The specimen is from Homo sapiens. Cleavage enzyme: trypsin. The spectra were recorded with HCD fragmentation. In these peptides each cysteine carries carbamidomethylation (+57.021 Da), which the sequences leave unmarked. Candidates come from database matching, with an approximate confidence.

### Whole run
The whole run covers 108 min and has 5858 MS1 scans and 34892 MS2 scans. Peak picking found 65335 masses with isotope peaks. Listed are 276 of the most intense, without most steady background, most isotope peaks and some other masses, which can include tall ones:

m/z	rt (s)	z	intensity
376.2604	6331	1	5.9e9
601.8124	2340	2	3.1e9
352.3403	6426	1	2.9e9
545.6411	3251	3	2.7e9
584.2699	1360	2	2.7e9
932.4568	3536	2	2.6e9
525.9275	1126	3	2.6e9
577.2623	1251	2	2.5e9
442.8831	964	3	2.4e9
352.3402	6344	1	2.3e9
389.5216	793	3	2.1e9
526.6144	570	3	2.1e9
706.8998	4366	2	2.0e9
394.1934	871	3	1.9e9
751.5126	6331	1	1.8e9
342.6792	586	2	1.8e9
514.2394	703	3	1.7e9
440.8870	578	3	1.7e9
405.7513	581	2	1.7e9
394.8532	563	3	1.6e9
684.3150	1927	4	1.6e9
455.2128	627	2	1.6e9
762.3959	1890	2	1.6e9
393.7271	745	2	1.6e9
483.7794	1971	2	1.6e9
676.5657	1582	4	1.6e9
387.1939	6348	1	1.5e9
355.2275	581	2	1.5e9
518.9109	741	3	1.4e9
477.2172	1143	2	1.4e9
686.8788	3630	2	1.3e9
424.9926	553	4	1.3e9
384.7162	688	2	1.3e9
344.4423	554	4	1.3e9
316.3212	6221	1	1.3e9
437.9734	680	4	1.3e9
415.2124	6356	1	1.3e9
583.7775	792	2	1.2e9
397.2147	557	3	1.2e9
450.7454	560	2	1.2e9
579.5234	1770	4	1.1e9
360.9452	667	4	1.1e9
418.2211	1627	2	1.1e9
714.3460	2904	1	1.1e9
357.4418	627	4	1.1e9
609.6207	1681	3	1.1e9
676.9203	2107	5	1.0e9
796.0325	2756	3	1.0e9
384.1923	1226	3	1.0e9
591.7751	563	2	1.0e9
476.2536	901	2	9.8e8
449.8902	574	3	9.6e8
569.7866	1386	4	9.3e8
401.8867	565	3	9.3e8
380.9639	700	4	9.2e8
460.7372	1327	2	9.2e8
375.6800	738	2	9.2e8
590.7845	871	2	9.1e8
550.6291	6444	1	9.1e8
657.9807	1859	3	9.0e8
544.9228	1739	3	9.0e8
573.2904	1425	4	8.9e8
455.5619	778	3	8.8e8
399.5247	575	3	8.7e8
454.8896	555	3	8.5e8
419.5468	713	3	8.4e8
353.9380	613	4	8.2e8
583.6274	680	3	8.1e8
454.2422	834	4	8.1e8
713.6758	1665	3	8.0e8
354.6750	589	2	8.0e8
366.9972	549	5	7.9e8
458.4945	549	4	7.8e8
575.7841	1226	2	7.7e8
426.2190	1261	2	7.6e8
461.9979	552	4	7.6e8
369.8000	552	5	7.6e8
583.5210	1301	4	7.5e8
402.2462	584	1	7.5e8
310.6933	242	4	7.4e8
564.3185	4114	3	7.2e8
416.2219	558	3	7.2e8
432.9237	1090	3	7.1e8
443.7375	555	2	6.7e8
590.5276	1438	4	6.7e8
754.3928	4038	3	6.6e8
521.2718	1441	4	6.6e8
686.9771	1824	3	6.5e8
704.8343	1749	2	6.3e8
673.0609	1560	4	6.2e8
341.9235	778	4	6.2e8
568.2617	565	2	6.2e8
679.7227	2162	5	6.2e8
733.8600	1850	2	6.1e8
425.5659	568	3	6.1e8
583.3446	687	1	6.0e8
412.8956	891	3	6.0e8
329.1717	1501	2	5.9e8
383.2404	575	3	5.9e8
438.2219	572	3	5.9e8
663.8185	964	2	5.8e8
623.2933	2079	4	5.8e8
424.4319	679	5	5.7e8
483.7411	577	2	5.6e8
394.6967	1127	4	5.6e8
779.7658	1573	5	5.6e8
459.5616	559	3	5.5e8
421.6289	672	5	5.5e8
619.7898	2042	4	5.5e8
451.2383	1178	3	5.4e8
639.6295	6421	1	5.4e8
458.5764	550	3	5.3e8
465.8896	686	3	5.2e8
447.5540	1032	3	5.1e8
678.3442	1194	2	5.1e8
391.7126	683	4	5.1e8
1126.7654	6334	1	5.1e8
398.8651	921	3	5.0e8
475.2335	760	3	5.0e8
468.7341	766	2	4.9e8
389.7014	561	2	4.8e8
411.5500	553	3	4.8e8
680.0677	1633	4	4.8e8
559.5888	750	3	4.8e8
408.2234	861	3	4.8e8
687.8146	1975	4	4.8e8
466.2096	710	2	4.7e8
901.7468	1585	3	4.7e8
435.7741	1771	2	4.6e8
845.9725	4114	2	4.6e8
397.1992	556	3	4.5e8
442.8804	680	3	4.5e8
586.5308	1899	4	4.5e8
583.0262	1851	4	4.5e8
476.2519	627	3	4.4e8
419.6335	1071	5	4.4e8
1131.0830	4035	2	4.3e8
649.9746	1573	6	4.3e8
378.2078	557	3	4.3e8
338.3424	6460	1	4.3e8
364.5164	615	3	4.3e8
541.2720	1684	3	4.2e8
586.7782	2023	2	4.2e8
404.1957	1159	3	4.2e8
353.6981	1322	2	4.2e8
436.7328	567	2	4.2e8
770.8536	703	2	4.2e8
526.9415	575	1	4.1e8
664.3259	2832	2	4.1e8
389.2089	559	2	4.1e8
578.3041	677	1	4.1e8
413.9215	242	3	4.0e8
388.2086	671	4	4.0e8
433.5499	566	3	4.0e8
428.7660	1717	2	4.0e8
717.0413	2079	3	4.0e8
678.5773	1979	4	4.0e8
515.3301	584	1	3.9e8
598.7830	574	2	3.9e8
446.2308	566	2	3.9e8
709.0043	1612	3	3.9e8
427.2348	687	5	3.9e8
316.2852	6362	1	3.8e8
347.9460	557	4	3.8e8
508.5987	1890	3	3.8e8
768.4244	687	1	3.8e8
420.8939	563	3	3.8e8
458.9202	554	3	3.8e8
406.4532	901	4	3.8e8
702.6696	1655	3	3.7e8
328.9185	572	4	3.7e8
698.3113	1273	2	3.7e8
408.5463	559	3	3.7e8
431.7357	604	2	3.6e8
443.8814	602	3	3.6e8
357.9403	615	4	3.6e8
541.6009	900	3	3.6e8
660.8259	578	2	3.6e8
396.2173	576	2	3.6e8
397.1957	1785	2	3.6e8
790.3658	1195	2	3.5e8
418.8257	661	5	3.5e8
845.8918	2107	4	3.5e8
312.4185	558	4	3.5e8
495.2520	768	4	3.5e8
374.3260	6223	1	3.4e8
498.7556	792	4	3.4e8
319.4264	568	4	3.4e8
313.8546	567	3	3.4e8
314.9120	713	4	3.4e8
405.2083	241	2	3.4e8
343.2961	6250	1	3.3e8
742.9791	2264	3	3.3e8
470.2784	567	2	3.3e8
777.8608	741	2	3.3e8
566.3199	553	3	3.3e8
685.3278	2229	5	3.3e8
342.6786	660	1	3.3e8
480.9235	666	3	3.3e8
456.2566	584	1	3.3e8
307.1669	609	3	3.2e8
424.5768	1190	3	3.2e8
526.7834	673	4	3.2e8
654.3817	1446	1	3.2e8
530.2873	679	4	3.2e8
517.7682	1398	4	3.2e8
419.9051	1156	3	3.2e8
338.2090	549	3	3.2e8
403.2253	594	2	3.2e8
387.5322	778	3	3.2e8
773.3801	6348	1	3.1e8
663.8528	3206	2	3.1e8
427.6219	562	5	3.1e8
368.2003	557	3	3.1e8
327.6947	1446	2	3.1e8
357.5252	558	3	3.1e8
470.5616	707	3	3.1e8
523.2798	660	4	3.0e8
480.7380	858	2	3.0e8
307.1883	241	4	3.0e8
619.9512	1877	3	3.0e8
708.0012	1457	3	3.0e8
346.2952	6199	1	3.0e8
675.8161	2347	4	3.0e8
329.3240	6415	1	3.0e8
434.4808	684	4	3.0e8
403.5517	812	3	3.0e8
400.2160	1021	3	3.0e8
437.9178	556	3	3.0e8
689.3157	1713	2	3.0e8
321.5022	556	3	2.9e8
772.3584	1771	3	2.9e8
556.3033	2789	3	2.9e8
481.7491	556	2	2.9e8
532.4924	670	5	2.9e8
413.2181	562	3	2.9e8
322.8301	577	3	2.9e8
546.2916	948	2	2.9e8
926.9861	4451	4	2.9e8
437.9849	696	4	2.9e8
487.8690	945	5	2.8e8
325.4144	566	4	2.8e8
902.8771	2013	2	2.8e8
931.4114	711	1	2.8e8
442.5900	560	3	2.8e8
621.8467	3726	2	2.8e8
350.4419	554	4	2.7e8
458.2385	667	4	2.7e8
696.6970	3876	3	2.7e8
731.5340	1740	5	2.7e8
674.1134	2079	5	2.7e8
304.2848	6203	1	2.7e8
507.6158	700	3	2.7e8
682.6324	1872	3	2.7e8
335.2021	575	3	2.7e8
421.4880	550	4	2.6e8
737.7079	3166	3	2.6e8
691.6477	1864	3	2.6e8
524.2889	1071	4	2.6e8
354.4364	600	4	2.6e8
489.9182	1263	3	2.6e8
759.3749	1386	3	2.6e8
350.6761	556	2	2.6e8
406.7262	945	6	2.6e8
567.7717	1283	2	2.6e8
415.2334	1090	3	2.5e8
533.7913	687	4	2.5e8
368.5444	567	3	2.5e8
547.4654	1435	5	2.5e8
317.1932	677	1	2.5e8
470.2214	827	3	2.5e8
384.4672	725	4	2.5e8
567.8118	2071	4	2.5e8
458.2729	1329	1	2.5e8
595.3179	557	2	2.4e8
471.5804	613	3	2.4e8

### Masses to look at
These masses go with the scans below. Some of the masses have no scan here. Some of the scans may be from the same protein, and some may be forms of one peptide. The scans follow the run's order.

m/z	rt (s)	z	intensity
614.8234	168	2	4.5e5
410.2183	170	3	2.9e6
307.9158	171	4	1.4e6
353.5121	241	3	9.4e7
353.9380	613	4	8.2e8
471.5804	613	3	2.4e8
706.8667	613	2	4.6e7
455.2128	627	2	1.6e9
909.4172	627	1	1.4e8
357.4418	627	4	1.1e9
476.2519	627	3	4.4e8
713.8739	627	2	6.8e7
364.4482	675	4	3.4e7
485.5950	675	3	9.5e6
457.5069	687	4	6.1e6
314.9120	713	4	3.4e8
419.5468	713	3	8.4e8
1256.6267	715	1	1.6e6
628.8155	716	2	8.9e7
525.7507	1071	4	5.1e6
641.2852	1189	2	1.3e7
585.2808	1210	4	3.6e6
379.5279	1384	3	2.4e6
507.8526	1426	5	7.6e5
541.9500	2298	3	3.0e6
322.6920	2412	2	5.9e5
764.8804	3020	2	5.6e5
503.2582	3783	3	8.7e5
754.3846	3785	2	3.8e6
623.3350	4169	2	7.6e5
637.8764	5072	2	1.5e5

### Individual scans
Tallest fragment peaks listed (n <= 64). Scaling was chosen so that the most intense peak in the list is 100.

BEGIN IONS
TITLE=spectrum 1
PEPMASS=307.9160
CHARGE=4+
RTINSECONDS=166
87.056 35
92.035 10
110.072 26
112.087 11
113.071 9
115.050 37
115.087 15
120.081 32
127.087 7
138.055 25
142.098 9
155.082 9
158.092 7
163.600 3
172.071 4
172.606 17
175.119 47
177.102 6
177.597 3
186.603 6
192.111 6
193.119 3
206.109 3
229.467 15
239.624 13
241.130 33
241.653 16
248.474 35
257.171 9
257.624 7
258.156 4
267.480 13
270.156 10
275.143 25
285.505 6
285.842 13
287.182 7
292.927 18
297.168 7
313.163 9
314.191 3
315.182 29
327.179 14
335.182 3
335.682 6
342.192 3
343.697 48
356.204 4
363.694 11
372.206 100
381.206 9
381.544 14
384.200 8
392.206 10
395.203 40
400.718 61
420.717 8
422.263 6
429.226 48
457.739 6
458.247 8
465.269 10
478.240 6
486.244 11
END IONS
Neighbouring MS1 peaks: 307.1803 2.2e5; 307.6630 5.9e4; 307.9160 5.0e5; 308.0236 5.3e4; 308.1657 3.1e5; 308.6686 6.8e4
Best match: SR(me)GGGGGGFHR(me)R
ID confidence: 0.85
Source protein: Splicing factor, proline- and glutamine-rich (SFPQ, P23246)
Identified fragments: b4 372.206; y7++ 400.718; b5 429.226; y5++ 343.697; y1 175.119; int(GG) 115.050; int(GG-CO) 87.056; y6+++ 248.474; b2-NH3 241.130; imm. F 120.081; b3 315.182; imm. H 110.072; y3++ 241.653; y5+++ 229.467; y7+++ 267.480; y6-NH3++ 363.694; b6 486.244; imm. R-NH3 112.087; y7-NH3++ 392.206; y3-NH3 465.269; y11+++ 381.206; y8-NH3++ 420.717; a6 458.247; b3-H2O 297.168; b3++ 158.092; a3 287.182; b4++ 186.603; y9++ 457.739; b2 258.156; int(GGG) 172.071; b5-H2O++ 206.109; y5-NH3++ 335.182; b4-H2O++ 177.597; int(R(me)GGG) 342.192

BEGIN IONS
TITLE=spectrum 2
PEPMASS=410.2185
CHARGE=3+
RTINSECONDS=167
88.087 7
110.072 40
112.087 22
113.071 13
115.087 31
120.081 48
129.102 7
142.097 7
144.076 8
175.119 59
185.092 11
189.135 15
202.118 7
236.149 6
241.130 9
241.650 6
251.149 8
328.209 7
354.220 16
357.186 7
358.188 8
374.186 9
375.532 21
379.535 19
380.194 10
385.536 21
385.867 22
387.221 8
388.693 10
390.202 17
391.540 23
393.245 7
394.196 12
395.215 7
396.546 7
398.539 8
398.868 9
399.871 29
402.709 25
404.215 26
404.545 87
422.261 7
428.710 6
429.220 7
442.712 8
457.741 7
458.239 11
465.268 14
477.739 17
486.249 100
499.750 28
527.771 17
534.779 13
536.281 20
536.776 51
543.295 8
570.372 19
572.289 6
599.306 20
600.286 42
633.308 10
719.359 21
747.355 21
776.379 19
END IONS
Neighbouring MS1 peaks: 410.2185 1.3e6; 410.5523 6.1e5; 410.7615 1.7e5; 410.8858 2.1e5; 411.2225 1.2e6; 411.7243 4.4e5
Same neutral mass as scan 1, at another charge and at about the same time. Recurring here: that scan's b5, b6, y1, y3++ and y9++.
Best match: SR(me)GGGGGGFHR(me)R
ID confidence: 0.85
Source protein: Splicing factor, proline- and glutamine-rich (SFPQ, P23246)
Identified fragments: b6 486.249; parent-NH3+++ 404.545; y1 175.119; imm. F 120.081; b8 600.286; imm. H 110.072; parent-H2O+++ 404.215; imm. R-NH3 112.087; b9 747.355; a9 719.359; y10-NH3++ 477.739; b11++ 527.771; y3-NH3 465.268; b2-NH3 241.130; b9++ 374.186; b10++ 442.712; y2-NH3 328.209; y9++ 457.741; b5 429.220; a8 572.289; y3++ 241.650

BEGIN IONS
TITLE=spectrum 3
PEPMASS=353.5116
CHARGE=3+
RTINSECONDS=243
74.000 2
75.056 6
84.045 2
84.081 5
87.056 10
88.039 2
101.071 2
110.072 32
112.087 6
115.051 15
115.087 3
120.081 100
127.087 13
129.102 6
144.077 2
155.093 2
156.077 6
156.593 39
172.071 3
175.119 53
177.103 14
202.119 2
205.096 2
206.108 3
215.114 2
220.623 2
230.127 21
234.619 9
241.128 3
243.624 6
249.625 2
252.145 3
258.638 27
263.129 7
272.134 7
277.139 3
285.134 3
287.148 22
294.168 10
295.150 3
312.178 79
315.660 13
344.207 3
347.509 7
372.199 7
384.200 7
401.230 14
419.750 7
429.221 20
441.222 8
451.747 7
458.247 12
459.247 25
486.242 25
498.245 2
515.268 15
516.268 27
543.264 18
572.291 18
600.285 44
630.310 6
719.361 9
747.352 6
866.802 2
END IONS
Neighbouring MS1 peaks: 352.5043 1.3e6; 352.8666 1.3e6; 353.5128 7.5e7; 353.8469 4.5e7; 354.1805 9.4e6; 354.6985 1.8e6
Compared with scan 2, the neutral mass is about 170.12 Da lighter. The peaks in common include that scan's b5, b6, b8, b9 and y1. Moved by the same mass, divided by the ion's charge: scan 2's y3++ to 156.593 (y2++ here).
Best match: SR(me)GGGGGGFHR
ID confidence: 0.99
Source protein: Splicing factor, proline- and glutamine-rich (SFPQ, P23246)
Identified fragments: imm. F 120.081; y2 312.178; y1 175.119; b8 600.285; y2++ 156.593; imm. H 110.072; y4 516.268; y4++ 258.638; y3 459.247; b6 486.242; y5++ 287.148; y3++ 230.127; b5 429.221; b7 543.264; a8 572.291; int(GG) 115.051; a7 515.268; int(GF-CO) 177.103; y6++ 315.660; a6 458.247; int(GG-CO) 87.056; y2-H2O 294.168; b6-H2O++ 234.619; a9 719.361; b4 372.199; b7++ 272.134; parent-H2O+++ 347.509; b7-H2O++ 263.129; b6++ 243.624; imm. R-NH3 112.087; y6 630.310; b9 747.352; y2-NH3 295.150; b2-NH3 241.128; int(FH) 285.134; b5-H2O++ 206.108; int(GGG) 172.071; int(GF) 205.096; b5++ 215.114

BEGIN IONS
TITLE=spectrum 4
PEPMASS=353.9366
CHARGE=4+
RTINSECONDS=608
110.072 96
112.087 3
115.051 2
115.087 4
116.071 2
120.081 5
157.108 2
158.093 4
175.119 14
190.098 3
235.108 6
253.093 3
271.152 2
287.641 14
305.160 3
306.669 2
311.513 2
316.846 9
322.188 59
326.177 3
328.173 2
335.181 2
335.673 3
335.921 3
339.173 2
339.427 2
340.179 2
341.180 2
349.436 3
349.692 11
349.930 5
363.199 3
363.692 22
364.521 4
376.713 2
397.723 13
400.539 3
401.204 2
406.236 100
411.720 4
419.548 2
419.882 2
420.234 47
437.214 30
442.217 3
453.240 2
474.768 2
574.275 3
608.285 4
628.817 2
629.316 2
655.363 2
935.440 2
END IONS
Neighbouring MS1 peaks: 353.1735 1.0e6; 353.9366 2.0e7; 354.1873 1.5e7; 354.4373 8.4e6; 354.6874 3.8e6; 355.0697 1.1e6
Best match: RGGGGGR(me)GGLHDFR
ID confidence: 0.99
Source protein: Splicing factor, proline- and glutamine-rich (SFPQ, P23246)
Identified fragments: imm. H 110.072; y2 322.188; b10++ 420.234; y3 437.214; b9++ 363.692; y4++ 287.641; y1 175.119; imm. F 120.081; y1-NH3 158.093; b12+++ 364.521; b10-NH3++ 411.720; y2-NH3 305.160; int(HD) 253.093; imm. R-NH3 112.087; b11+++ 326.177; y4 574.275; y12+++ 400.539; parent-H2O++++ 349.436; y5-NH3++ 335.673; b6 442.217; b7++ 306.669; b4 328.173; y7++ 401.204; y13+++ M+1 419.882; y13+++ 419.548; y13++ M+1 629.316; b8++ 335.181; y1-H2O 157.108; y13++ 628.817; int(GG) 115.051; b3 271.152

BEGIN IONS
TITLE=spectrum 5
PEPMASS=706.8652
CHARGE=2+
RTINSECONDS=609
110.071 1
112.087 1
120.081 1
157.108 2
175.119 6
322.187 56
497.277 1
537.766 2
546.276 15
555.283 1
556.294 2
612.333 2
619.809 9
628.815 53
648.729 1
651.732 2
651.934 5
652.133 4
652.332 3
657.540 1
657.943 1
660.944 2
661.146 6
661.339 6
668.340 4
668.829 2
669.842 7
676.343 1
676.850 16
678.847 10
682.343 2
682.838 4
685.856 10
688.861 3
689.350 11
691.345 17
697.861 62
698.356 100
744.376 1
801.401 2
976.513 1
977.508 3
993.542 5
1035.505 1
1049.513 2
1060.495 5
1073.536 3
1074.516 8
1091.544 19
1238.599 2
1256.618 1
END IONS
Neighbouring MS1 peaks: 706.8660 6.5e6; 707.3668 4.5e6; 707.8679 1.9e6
The same neutral mass as scan 4, at another charge and at about the same time. Shared peaks include that scan's y1, y2 and y13++.
Best match: RGGGGGR(me)GGLHDFR
ID confidence: 0.90
Source protein: Splicing factor, proline- and glutamine-rich (SFPQ, P23246)
Identified fragments: parent-NH3++ 698.356; parent-H2O++ 697.861; y2 322.187; y13++ 628.815; b12 1091.544; b12++ 546.276; b13++ 619.809; b12-NH3 1074.516; y1 175.119; b8-NH3 652.332; b12-H2O 1073.536; y7 801.401; b12-NH3++ 537.766; y1-H2O 157.108; b7 612.333; b13 1238.599; imm. H 110.071; imm. R-NH3 112.087; b11 976.513; y6 744.376; imm. F 120.081; y13 1256.618

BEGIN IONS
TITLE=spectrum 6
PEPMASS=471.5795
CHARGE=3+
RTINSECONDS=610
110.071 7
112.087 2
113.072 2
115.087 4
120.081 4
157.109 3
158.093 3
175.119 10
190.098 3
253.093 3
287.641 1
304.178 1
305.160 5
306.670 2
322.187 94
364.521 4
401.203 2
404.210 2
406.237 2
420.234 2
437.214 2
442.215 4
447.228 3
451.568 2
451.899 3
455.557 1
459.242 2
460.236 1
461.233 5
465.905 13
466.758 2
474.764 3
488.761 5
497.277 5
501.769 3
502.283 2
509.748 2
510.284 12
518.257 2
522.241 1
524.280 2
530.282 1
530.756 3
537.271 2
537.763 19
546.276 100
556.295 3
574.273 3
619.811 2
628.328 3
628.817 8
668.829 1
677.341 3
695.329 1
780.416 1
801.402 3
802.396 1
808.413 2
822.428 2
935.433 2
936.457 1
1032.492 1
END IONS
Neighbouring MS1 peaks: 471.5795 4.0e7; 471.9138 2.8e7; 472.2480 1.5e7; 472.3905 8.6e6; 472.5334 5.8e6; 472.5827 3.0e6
Same neutral mass as scan 4, at another charge and at about the same time. Shared peaks include scan 4's b10++, y1, y2, y3, y4, y4++, y7++ and y13++.
Best match: RGGGGGR(me)GGLHDFR
ID confidence: 0.99
Source protein: Splicing factor, proline- and glutamine-rich (SFPQ, P23246)
Identified fragments: b12++ 546.276; y2 322.187; b12-NH3++ 537.763; parent-NH3+++ 465.905; y1 175.119; y13++ 628.817; imm. H 110.071; b11++ 488.761; y2-NH3 305.160; b6 442.215; imm. F 120.081; int(HD) 253.093; y7 801.402; y1-NH3 158.093; y1-H2O 157.109; y4 574.273; b7++ 306.670; b13++ 619.811; imm. R-NH3 112.087; b10++ 420.234; y7++ 401.203; y3 437.214; b12-H2O++ 537.271; b10-NH3 822.428; y4++ 287.641; y2-H2O 304.178

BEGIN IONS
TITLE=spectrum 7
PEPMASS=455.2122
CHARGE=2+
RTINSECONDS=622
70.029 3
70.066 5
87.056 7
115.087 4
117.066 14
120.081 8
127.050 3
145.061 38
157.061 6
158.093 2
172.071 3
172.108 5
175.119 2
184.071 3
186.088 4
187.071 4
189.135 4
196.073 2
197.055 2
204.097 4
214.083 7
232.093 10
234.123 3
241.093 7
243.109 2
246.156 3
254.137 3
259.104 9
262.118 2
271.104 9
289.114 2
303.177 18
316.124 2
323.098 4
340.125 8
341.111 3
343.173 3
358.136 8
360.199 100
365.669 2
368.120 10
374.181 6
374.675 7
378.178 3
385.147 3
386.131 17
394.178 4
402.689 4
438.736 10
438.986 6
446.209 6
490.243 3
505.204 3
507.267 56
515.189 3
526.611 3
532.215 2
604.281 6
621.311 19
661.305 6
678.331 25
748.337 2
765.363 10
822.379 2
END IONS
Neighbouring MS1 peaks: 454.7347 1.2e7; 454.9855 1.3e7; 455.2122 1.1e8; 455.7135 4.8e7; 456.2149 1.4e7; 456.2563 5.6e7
Best match: SGSGNFGGGR(me)
ID confidence: 0.99
Source protein: Heterogeneous nuclear ribonucleoprotein A1 (HNRNPA1, P09651) (or a close relative)
Identified fragments: y4 360.199; y5 507.267; b2 145.061; y7 678.331; y6 621.311; y3 303.177; b5-NH3 386.131; a2 117.066; y8 765.363; b3 232.093; int(SGN) 259.104; b4-H2O 271.104; imm. F 120.081; imm. N 87.056; int(SGN-H2O) 241.093; y8-NH3++ 374.675; b3-H2O 214.083; y8-H2O++ 374.181; y7-NH3 661.305; y6-NH3 604.281; parent-H2O++ 446.209; y1-NH3 172.108; y1 189.135; y9-H2O++ 402.689; a3 204.097; int(GN) 172.071; b2-H2O 127.050; y2 246.156; y5++ 254.137; y5-NH3 490.243; int(NF-CO) 234.123; b5-H2O 385.147; y4-NH3 343.173; b4 289.114; y8-NH3 748.337; int(NF) 262.118; b6-H2O 532.215; y9 822.379; int(GSGN) 316.124

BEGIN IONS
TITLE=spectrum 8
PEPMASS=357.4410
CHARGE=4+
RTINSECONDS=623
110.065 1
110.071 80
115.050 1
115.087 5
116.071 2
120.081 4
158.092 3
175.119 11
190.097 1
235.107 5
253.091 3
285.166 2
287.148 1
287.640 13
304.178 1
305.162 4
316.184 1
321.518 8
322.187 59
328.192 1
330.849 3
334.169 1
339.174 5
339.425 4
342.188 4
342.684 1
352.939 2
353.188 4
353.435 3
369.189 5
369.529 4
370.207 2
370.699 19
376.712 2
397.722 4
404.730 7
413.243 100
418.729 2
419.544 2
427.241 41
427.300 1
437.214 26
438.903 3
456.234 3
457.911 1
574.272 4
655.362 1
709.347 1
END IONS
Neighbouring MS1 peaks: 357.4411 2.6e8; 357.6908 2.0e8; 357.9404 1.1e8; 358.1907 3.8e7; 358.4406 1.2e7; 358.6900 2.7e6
Compared with scan 4, the neutral mass is about 14.02 Da heavier. Shared peaks include scan 4's y1, y2, y3, y4, y4++ and y13+++. Moved by the same mass, divided by the ion's charge: that scan's b3 to 285.166, b4 to 342.188, b6 to 456.234, b9++ to 370.699, b10++ to 427.241.
Best match: R(me)GGGGGR(me)GGLHDFR
ID confidence: 0.85
Source protein: Splicing factor, proline- and glutamine-rich (SFPQ, P23246)
Identified fragments: imm. H 110.071; y2 322.187; b10++ 427.241; y3 437.214; b9++ 370.699; y4++ 287.640; y1 175.119; b12+++ 369.189; y4 574.272; b4 342.188; imm. F 120.081; y2-NH3 305.162; parent-NH3++++ 353.188; int(HD) 253.091; y1-NH3 158.092; b11+++ 330.849; parent-NH3++++ M+1 353.435; b6 456.234; b3 285.166; y13+++ 419.544; b10-NH3++ 418.729; parent-H2O++++ 352.939; int(GG) 115.050; y2-H2O 304.178

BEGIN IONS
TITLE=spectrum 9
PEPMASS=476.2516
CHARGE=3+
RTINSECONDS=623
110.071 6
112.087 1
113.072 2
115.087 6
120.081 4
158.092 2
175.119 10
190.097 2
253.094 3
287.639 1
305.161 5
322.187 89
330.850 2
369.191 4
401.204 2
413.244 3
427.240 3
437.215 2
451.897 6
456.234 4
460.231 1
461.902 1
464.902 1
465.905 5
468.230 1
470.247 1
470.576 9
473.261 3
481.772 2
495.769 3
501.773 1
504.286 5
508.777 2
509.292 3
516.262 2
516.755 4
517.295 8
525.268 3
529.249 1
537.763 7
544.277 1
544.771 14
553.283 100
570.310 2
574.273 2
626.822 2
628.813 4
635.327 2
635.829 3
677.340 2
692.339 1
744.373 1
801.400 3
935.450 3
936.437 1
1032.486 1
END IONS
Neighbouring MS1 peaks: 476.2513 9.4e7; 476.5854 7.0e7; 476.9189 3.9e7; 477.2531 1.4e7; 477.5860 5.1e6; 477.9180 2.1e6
The same neutral mass as scan 8, at another charge and at about the same time. Recurring here: that scan's b6, b10++, y1, y2, y3, y4 and y4++.
Best match: R(me)GGGGGR(me)GGLHDFR
ID confidence: 0.85
Source protein: Splicing factor, proline- and glutamine-rich (SFPQ, P23246)
Identified fragments: b12++ 553.283; y2 322.187; b12-NH3++ 544.771; y1 175.119; parent-NH3+++ 470.576; imm. H 110.071; y2-NH3 305.161; y13++ 628.813; imm. F 120.081; b6 456.234; int(HD) 253.094; b10++ 427.240; y7 801.400; b11++ 495.769; b13++ 626.822; y1-NH3 158.092; y4 574.273; y7++ 401.204; y3 437.215; y4++ 287.639; y6 744.373; imm. R-NH3 112.087; parent-H2O+++ 470.247; b12-H2O++ 544.277

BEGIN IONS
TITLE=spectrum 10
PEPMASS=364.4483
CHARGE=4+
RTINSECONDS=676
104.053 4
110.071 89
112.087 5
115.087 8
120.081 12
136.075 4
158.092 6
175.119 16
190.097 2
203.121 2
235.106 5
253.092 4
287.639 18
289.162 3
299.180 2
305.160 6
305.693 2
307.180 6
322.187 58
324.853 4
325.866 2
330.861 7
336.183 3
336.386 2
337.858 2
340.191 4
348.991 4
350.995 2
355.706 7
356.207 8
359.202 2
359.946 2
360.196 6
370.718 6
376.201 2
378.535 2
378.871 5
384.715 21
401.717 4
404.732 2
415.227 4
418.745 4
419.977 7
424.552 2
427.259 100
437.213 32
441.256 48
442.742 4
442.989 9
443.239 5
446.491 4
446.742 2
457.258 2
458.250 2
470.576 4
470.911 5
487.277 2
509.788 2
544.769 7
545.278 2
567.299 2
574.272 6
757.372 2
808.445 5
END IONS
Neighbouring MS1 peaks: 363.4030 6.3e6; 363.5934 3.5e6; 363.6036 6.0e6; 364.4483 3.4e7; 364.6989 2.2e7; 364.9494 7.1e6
Compared with scan 8, this peptide measures about 28.03 Da heavier. Recurring here: scan 8's y1, y2, y3, y4 and y4++. Shifted by that mass, divided by the ion's charge: scan 8's b9++ to 384.715, b10++ to 441.256, b11+++ to 340.191, b12+++ to 378.535.
Best match: R(me2)GGGGGR(me2)GGLHDFR
ID confidence: 0.85
Source protein: Splicing factor, proline- and glutamine-rich (SFPQ, P23246)
Identified fragments: imm. H 110.071; y2 322.187; b10++ 441.256; y3 437.213; b9++ 384.715; y4++ 287.639; y1 175.119; imm. F 120.081; b4 356.207; y2-NH3 305.160; y4 574.272; y1-NH3 158.092; imm. R-NH3 112.087; b11+++ 340.191; int(HD) 253.092; b11++ 509.788; parent-H2O++++ 359.946; b3 299.180; b9-NH3++ 376.201; b12+++ 378.535; b12++ 567.299

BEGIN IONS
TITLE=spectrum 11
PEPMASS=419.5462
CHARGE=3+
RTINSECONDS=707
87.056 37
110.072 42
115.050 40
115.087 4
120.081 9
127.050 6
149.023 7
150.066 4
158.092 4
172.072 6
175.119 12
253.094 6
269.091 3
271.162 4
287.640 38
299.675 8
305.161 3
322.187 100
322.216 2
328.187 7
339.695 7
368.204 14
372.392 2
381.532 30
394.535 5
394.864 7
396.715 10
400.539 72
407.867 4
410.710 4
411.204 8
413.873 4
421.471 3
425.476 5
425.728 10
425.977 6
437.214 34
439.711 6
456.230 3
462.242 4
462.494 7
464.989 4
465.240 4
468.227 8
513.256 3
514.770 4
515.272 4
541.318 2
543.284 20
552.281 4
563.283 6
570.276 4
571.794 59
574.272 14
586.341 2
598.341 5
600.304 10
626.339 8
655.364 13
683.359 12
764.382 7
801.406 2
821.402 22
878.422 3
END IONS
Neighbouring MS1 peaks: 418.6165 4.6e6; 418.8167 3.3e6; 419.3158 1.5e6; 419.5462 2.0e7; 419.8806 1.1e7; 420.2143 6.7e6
Compared with scan 5, this peptide measures about 156.10 Da lighter. Shared peaks include scan 5's y1, y2 and y7. Moved by the same mass, divided by the ion's charge: that scan's b7 to 456.230 (b6 here), b12++ to 468.227 (b11++ here).
Best match: GGGGGR(me)GGLHDFR
ID confidence: 0.99
Source protein: Splicing factor, proline- and glutamine-rich (SFPQ, P23246)
Identified fragments: y2 322.187; y12+++ 400.539; y11++ 571.794; imm. H 110.072; b2 115.050; y4++ 287.640; a2 87.056; y3 437.214; y11+++ 381.532; y10++ 543.284; y4 574.272; a9 655.364; y1 175.119; b9 683.359; y12++ 600.304; imm. F 120.081; b11++ 468.227; b3 172.072; y11-NH3++ 563.283; int(HD) 253.094; b10++ 410.710; parent-NH3+++ 413.873; y9++ M+1 515.272; b8 570.276; y1-NH3 158.092; y9++ 514.770; b7 513.256; y2-NH3 305.161; b6 456.230; y7 801.406

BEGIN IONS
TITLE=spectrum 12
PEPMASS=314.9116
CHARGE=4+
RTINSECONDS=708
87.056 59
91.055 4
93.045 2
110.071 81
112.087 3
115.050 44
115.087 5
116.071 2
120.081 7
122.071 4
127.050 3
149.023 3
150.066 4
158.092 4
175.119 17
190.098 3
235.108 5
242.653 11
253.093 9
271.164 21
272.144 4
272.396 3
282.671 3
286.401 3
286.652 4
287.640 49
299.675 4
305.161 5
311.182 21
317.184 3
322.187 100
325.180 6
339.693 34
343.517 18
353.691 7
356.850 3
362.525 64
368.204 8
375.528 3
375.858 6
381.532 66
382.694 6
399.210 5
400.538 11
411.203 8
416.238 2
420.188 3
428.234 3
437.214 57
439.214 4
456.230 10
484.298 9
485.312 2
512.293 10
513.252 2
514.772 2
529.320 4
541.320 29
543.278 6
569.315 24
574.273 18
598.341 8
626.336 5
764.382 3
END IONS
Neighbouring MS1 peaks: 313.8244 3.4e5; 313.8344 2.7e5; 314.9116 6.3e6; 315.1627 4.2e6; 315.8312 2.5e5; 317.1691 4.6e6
The same neutral mass as scan 11, in a different charge state and at about the same time. The peaks in common include that scan's y2, y3, y4, y4++, y9++, y10++, y11+++ and y12+++.
Best match: GGGGGR(me)GGLHDFR
ID confidence: 0.99
Source protein: Splicing factor, proline- and glutamine-rich (SFPQ, P23246)
Identified fragments: y2 322.187; imm. H 110.071; y11+++ 381.532; y10+++ 362.525; a2 87.056; y3 437.214; y4++ 287.640; b2 115.050; y9+++ 343.517; y4 574.273; y1 175.119; y12+++ 400.538; b6 456.230; int(HD) 253.093; imm. F 120.081; y10++ 543.278; y2-NH3 305.161; y1-NH3 158.092; y10++++ 272.144; y11++++ M+1 286.652; a6 428.234; imm. R-NH3 112.087; y11++++ 286.401; y3-NH3 420.188; y10++++ M+1 272.396; b7 513.252; y9++ 514.772

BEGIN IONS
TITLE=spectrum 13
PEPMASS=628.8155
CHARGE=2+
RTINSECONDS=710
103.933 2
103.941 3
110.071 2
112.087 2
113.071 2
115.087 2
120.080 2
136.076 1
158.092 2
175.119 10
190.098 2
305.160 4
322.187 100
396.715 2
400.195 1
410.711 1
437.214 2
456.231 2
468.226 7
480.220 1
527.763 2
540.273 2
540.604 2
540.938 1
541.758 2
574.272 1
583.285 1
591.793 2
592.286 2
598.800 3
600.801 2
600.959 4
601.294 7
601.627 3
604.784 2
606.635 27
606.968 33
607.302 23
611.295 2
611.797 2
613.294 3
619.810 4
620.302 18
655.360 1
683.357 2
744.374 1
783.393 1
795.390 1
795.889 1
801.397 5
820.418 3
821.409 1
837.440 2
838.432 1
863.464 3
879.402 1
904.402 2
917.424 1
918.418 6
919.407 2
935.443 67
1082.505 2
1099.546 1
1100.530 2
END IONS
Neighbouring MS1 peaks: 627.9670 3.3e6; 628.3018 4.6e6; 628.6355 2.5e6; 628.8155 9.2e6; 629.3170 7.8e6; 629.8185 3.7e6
The same neutral mass as scan 11, in a different charge state and at about the same time. Shared peaks include that scan's b9, b10++, b11++, y1, y2, y3, y4 and y7.
Best match: GGGGGR(me)GGLHDFR
ID confidence: 0.99
Source protein: Splicing factor, proline- and glutamine-rich (SFPQ, P23246)
Identified fragments: y2 322.187; b11 935.443; parent-NH3++ 620.302; y1 175.119; b11++ 468.226; b11-NH3 918.418; y7 801.397; parent-H2O++ 619.810; y2-NH3 305.160; b10 820.418; b9 683.357; b12 1082.505; b12++ 541.758; imm. R-NH3 112.087; y3 437.214; imm. H 110.071; y1-NH3 158.092; y12-NH3++ 591.793; imm. F 120.080; b6 456.231; y4 574.272; a9 655.360; b10++ 410.711; y7-H2O 783.393; b11-H2O 917.424; y6 744.374

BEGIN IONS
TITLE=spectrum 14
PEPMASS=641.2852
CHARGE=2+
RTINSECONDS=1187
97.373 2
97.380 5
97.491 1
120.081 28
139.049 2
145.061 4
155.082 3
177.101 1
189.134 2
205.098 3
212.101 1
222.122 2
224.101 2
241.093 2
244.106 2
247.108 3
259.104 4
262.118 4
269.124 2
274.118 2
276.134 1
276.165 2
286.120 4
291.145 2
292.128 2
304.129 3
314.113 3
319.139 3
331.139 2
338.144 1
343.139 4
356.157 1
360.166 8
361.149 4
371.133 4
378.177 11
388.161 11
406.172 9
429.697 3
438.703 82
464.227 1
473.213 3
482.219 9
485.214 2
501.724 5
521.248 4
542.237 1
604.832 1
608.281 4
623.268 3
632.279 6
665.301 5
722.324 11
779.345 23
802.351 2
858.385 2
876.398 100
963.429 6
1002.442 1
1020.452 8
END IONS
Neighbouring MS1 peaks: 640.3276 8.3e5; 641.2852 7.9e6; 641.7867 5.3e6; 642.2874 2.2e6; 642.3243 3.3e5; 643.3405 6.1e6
Best match: GGFGSPGGGSGGMSR(me)
ID confidence: 0.99
Source protein: Transcription elongation factor SPT5 (SUPT5H, O00267)
Identified fragments: y10 876.398; y10++ 438.703; imm. F 120.081; y9 779.345; y8 722.324; b5-H2O 388.161; a5 378.177; b5 406.172; y11++ 482.219; y12 1020.452; y11 963.429; parent-H2O++ 632.279; y7 665.301; y12-H2O++ 501.724; y6 608.281; int(GGGS) 259.104; y5 521.248; b3 262.118; int(GS) 145.061; y11-H2O++ 473.213; y10-H2O++ 429.697; b4 319.139; int(PG) 155.082; int(GF) 205.098; y1 189.134; int(FGS-H2O) 274.118; y10-H2O 858.385; a4 291.145; b6-H2O 485.214; int(FGS) 292.128; y2 276.165; b3-H2O 244.106; int(PGGG) 269.124; int(GF-CO) 177.101; int(PGGGS) 356.157; int(PGG) 212.101; y12-H2O 1002.442; b7-H2O 542.237; y4 464.227

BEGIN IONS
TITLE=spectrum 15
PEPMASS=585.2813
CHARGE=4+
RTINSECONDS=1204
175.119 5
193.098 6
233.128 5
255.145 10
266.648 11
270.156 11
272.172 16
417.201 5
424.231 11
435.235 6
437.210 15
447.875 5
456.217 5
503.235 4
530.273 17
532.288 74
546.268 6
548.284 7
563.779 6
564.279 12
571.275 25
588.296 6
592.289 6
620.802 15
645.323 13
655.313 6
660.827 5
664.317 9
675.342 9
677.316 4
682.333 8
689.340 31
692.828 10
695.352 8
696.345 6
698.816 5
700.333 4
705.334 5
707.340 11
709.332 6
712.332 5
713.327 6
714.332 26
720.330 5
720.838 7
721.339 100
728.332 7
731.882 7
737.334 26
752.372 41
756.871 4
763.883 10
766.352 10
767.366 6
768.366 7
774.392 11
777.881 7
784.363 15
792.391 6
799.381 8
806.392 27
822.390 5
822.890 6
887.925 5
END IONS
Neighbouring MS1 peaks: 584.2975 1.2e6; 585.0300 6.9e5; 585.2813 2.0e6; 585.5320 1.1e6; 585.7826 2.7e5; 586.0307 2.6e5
Best match: none found

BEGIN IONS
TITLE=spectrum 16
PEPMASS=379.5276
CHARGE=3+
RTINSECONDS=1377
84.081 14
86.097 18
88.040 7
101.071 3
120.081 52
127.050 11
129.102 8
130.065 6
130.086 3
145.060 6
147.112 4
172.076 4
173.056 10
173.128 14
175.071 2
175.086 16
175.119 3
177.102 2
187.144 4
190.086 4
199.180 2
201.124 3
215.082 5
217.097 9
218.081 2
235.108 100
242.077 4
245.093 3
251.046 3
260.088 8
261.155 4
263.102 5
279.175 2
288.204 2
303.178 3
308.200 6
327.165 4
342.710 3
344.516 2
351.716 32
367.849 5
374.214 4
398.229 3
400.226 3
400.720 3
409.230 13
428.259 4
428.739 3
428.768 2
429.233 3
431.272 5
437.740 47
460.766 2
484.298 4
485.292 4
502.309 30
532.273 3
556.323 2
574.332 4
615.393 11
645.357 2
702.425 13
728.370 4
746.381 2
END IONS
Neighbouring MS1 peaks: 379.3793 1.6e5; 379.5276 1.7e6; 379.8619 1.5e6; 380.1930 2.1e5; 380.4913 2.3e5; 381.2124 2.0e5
Best match: DFGDSLAR(me)GGK
ID confidence: 0.99
Source protein: Intermembrane lipid transfer protein VPS13C (VPS13C, Q709C8)
Identified fragments: a2 235.108; imm. F 120.081; y9++ 437.740; y7++ 351.716; y5 502.309; imm. L/I 86.097; imm. K-NH3 84.081; int(SL-CO) 173.128; y8++ 409.230; y7 702.425; y6 615.393; int(GD) 173.056; int(GDS) 260.088; y1-H2O 129.102; a1 88.040; int(GD-CO) 145.060; y6++ 308.200; y4 431.272; b2 263.102; y1 147.112; int(GDS-H2O) 242.077; y3 261.155; int(SL) 201.124; y9-H2O++ 428.739; y1-NH3 130.086; y8-H2O++ 400.226; y8-NH3++ 400.720; b2-H2O 245.093; y7-H2O++ 342.710

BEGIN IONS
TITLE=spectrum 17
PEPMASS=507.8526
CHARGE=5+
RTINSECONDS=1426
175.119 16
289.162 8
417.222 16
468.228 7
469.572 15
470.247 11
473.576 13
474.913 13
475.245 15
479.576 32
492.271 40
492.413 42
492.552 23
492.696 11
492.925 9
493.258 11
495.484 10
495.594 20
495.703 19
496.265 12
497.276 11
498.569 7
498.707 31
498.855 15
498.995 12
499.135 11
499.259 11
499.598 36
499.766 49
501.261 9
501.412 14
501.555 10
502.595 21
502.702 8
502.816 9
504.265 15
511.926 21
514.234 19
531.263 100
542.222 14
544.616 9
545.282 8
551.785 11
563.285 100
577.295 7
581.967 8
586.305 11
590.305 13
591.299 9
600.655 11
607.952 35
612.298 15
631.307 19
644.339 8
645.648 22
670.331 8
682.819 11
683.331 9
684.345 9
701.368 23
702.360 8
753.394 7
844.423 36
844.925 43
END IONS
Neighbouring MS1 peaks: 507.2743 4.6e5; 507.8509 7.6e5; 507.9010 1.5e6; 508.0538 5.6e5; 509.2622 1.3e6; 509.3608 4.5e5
Best match: GGGGGR(me2)GGLHDFRSPPPGM(ox)GLNQNR
ID confidence: 0.30
Other candidates: GGGGGRGGLHDFR(me2)SPPPGM(ox)GLNQNR [0.05]
Source protein: Splicing factor, proline- and glutamine-rich (SFPQ, P23246), if the peptide is right
Identified fragments, assuming the first: b18+++ 563.285; y4 531.263; b18++ M+1 844.925; b18++ 844.423; b15+++ 479.576; y6 701.368; b16+++ 511.926; y4-NH3 514.234; b20+++ 631.307; y3 417.222; y1 175.119; b19+++ 612.298; b6 470.247; y6-NH3 684.345; y2 289.162; b14++ 670.331

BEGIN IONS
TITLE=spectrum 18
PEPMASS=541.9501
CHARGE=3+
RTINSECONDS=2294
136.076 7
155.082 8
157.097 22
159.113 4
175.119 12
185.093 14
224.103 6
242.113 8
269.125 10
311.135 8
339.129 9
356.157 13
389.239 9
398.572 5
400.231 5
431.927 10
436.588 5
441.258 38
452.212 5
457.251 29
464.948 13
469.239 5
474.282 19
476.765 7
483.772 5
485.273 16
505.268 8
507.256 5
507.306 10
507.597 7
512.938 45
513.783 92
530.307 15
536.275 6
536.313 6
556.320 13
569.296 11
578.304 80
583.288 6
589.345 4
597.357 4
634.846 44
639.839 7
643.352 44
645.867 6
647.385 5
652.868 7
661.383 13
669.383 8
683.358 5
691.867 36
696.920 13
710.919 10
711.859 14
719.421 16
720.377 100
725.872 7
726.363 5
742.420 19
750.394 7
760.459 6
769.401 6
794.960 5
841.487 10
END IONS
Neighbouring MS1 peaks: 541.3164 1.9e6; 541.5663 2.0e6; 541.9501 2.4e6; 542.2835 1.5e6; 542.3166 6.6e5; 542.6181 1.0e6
Best match: SPGNLEGPWGGGR(me)GLR
ID confidence: 0.90
Source protein: Putative GTP-binding protein 6 (GTPBP6, O43824)
Identified fragments: y14++ 720.377; y10++ 513.783; y11++ 578.304; y15+++ 512.938; y12++ 634.846; y13++ 691.867; a2 157.097; y9++ 485.273; y14-NH3++ 711.859; b2 185.093; b4 356.157; y1 175.119; y11-H2O++ 569.296; int(PGN) 269.125; b4-NH3 339.129; y7-NH3 669.383; b3 242.113; int(PG) 155.082; y10-NH3++ 505.268; parent-NH3+++ 536.275; b3-H2O 224.103; b5 469.239; b5-NH3 452.212; y13-NH3++ 683.358

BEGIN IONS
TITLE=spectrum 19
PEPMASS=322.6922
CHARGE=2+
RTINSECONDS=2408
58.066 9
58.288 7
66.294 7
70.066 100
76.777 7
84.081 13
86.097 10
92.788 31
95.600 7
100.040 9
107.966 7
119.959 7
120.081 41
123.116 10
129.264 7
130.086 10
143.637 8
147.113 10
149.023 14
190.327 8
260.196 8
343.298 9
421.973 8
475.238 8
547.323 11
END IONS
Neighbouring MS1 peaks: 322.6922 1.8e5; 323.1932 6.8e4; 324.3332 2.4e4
Best match: unassigned

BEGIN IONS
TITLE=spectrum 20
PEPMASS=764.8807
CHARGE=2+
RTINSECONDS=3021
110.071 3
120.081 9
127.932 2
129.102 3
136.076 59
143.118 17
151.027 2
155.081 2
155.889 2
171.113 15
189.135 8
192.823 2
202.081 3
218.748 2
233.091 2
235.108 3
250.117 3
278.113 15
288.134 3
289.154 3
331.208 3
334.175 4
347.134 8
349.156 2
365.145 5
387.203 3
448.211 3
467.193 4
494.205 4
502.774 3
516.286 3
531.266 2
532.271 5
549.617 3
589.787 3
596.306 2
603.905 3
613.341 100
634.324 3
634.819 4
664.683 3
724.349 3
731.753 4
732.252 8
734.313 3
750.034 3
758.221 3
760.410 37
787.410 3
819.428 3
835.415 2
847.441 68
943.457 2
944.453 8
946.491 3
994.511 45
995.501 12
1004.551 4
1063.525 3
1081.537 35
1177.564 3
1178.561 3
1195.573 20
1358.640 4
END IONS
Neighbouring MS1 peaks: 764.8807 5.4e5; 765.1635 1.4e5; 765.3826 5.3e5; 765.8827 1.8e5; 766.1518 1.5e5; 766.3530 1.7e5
Best match: AVYNSFSFPGQAAR(me)
ID confidence: 0.99
Source protein: Isoform 4 of CCR4-NOT transcription complex subunit 4 (CNOT4, O95628-4) (or a close relative)
Identified fragments: y6 613.341; y8 847.441; imm. Y 136.076; y9 994.511; y7 760.410; y10 1081.537; y11 1195.573; a2 143.118; b2 171.113; int(YN) 278.113; imm. F 120.081; int(YNS-H2O) 347.134; y1 189.135; y10-H2O++ 532.271; int(YNS) 365.145; y12 1358.640; b3 334.175; y10-H2O 1063.525; y11-NH3++ 589.787; int(NS) 202.081; y3 331.208; y11-NH3 1178.561; y5 516.286; y11-H2O 1177.564; int(SF) 235.108; int(YN-CO) 250.117; b4 448.211; y6-NH3 596.306; int(PG) 155.081

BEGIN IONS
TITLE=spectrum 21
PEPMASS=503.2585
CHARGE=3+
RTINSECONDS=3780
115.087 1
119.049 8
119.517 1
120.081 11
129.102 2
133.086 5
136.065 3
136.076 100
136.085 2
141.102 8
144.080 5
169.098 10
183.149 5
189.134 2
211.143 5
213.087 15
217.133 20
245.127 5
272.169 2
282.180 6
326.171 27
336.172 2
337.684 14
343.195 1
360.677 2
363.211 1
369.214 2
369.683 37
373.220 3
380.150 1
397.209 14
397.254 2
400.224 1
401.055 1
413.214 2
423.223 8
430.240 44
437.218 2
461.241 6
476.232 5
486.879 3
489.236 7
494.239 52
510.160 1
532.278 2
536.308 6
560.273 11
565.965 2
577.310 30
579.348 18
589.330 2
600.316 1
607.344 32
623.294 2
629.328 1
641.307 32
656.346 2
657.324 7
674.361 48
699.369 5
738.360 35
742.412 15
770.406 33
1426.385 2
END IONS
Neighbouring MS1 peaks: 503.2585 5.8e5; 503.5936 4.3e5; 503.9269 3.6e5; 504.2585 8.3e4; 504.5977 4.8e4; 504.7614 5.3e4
Best match: APLPDLYPFGTM(ox)R(me)
ID confidence: 0.99
Source protein: Probable ATP-dependent RNA helicase DDX17 (DDX17, Q92841)
Identified fragments: imm. Y 136.076; y4 494.239; y6-CH4SO 674.361; y4-CH4SO 430.240; y6++ 369.683; y6 738.360; b7 770.406; y5 641.307; b6 607.344; y5-CH4SO 577.310; int(LPD) 326.171; int(PF-CO) 217.133; a6 579.348; int(PD) 213.087; a7 742.412; y6-CH4SO++ 337.684; imm. F 120.081; b2 169.098; int(PLPD) 423.223; a2 141.102; int(PDLY) 489.236; int(PLPDL) 536.308; b3 282.180; int(PL) 211.143; int(PLPDLY) 699.369; int(PF) 245.127; int(PL-CO) 183.149; y4-H2O 476.232; y3-CH4SO 373.220; y6-H2O++ 360.677; y1 189.134; b6-H2O 589.330; y2-CH4SO 272.169; y2 336.172; y3 437.218; y5-H2O 623.294

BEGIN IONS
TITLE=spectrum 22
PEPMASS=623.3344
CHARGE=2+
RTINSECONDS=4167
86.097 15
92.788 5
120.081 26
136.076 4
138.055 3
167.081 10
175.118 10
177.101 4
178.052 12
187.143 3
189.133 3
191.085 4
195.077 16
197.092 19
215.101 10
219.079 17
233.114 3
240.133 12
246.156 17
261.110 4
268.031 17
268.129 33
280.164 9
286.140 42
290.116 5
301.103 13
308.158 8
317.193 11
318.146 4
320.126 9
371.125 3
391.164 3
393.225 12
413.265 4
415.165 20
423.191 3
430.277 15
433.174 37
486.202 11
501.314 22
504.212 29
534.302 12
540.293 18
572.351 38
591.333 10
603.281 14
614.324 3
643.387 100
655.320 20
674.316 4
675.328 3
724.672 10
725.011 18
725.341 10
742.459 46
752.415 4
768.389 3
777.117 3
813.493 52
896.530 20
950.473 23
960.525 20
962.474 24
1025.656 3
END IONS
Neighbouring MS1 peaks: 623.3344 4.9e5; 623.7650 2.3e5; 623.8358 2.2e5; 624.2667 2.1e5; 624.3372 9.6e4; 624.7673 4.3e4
Best match: MEDKVNVLQR(me)
ID confidence: 0.45
Source protein: Ankyrin repeat domain-containing protein 26 (ANKRD26, Q9UPS8), if the peptide is right
Identified fragments: y5 643.387; y6 742.459; b4 504.212; imm. L/I 86.097; y3 430.277; b5 603.281; b4-H2O 486.202; y2 317.193; parent-H2O++ 614.324; y1 189.133

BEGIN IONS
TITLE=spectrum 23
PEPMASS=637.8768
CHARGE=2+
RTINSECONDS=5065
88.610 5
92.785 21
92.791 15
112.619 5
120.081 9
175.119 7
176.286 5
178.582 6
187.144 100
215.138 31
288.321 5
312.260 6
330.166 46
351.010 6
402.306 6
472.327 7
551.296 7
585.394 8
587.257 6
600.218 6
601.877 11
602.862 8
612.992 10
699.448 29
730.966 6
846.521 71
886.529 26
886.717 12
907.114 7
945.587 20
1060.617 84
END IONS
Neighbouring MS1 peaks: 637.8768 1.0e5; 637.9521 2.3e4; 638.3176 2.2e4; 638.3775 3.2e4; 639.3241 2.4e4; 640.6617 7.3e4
Best match: TLDVFNIILAR
ID confidence: 0.99
Source protein: Intermembrane lipid transfer protein VPS13C (VPS13C, Q709C8)
Identified fragments: a2 187.144; y9 1060.617; y7 846.521; b3 330.166; b2 215.138; y6 699.448; y8 945.587; imm. F 120.081; y4 472.327; y1 175.119

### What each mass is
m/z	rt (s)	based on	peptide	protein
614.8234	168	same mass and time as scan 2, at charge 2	SR(me)GGGGGGFHR(me)R	SFPQ
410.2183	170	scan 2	SR(me)GGGGGGFHR(me)R	SFPQ
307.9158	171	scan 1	SR(me)GGGGGGFHR(me)R	SFPQ
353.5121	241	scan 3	SR(me)GGGGGGFHR	SFPQ
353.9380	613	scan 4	RGGGGGR(me)GGLHDFR	SFPQ
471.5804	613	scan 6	RGGGGGR(me)GGLHDFR	SFPQ
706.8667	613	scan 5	RGGGGGR(me)GGLHDFR	SFPQ
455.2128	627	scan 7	SGSGNFGGGR(me)	HNRNPA1 (or a close relative)
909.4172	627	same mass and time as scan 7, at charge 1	SGSGNFGGGR(me)	HNRNPA1 (or a close relative)
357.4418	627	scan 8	R(me)GGGGGR(me)GGLHDFR	SFPQ
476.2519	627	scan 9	R(me)GGGGGR(me)GGLHDFR	SFPQ
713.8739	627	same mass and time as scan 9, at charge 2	R(me)GGGGGR(me)GGLHDFR	SFPQ
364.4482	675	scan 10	R(me2)GGGGGR(me2)GGLHDFR	SFPQ
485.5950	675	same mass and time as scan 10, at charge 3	R(me2)GGGGGR(me2)GGLHDFR	SFPQ
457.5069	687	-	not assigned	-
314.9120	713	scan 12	GGGGGR(me)GGLHDFR	SFPQ
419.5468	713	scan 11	GGGGGR(me)GGLHDFR	SFPQ
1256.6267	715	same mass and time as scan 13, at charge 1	GGGGGR(me)GGLHDFR	SFPQ
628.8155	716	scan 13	GGGGGR(me)GGLHDFR	SFPQ
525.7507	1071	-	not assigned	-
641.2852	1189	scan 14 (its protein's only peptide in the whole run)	GGFGSPGGGSGGMSR(me)	SUPT5H (rests on one peptide)
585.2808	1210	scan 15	not assigned	-
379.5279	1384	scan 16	DFGDSLAR(me)GGK	VPS13C
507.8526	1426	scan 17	GGGGGR(me2)GGLHDFRSPPPGM(ox)GLNQNR (only a guess)	SFPQ, if the peptide is right
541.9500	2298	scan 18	SPGNLEGPWGGGR(me)GLR	GTPBP6
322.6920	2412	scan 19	not assigned	-
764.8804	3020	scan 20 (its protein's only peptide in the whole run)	AVYNSFSFPGQAAR(me)	CNOT4 (or a close relative) (rests on one peptide)
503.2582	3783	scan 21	APLPDLYPFGTM(ox)R(me)	DDX17
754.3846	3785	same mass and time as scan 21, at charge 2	APLPDLYPFGTM(ox)R(me)	DDX17
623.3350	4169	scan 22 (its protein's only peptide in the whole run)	MEDKVNVLQR(me) (only a guess)	ANKRD26, if the peptide is right (rests on one peptide)
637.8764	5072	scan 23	TLDVFNIILAR	VPS13C

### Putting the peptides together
- Scans 1, 2, 3, 4, 5, 6, 8, 9, 10, 11, 12 and 13: 4 peptides of Splicing factor, proline- and glutamine-rich (SFPQ, P23246). These scans cover residues 8-32 of its 707 residues. Scan 17 may belong here too.
- Scans 16 and 23: 2 peptides of Intermembrane lipid transfer protein VPS13C (VPS13C, Q709C8). These scans cover residues 435-445 and 3512-3522 of its 3753 residues.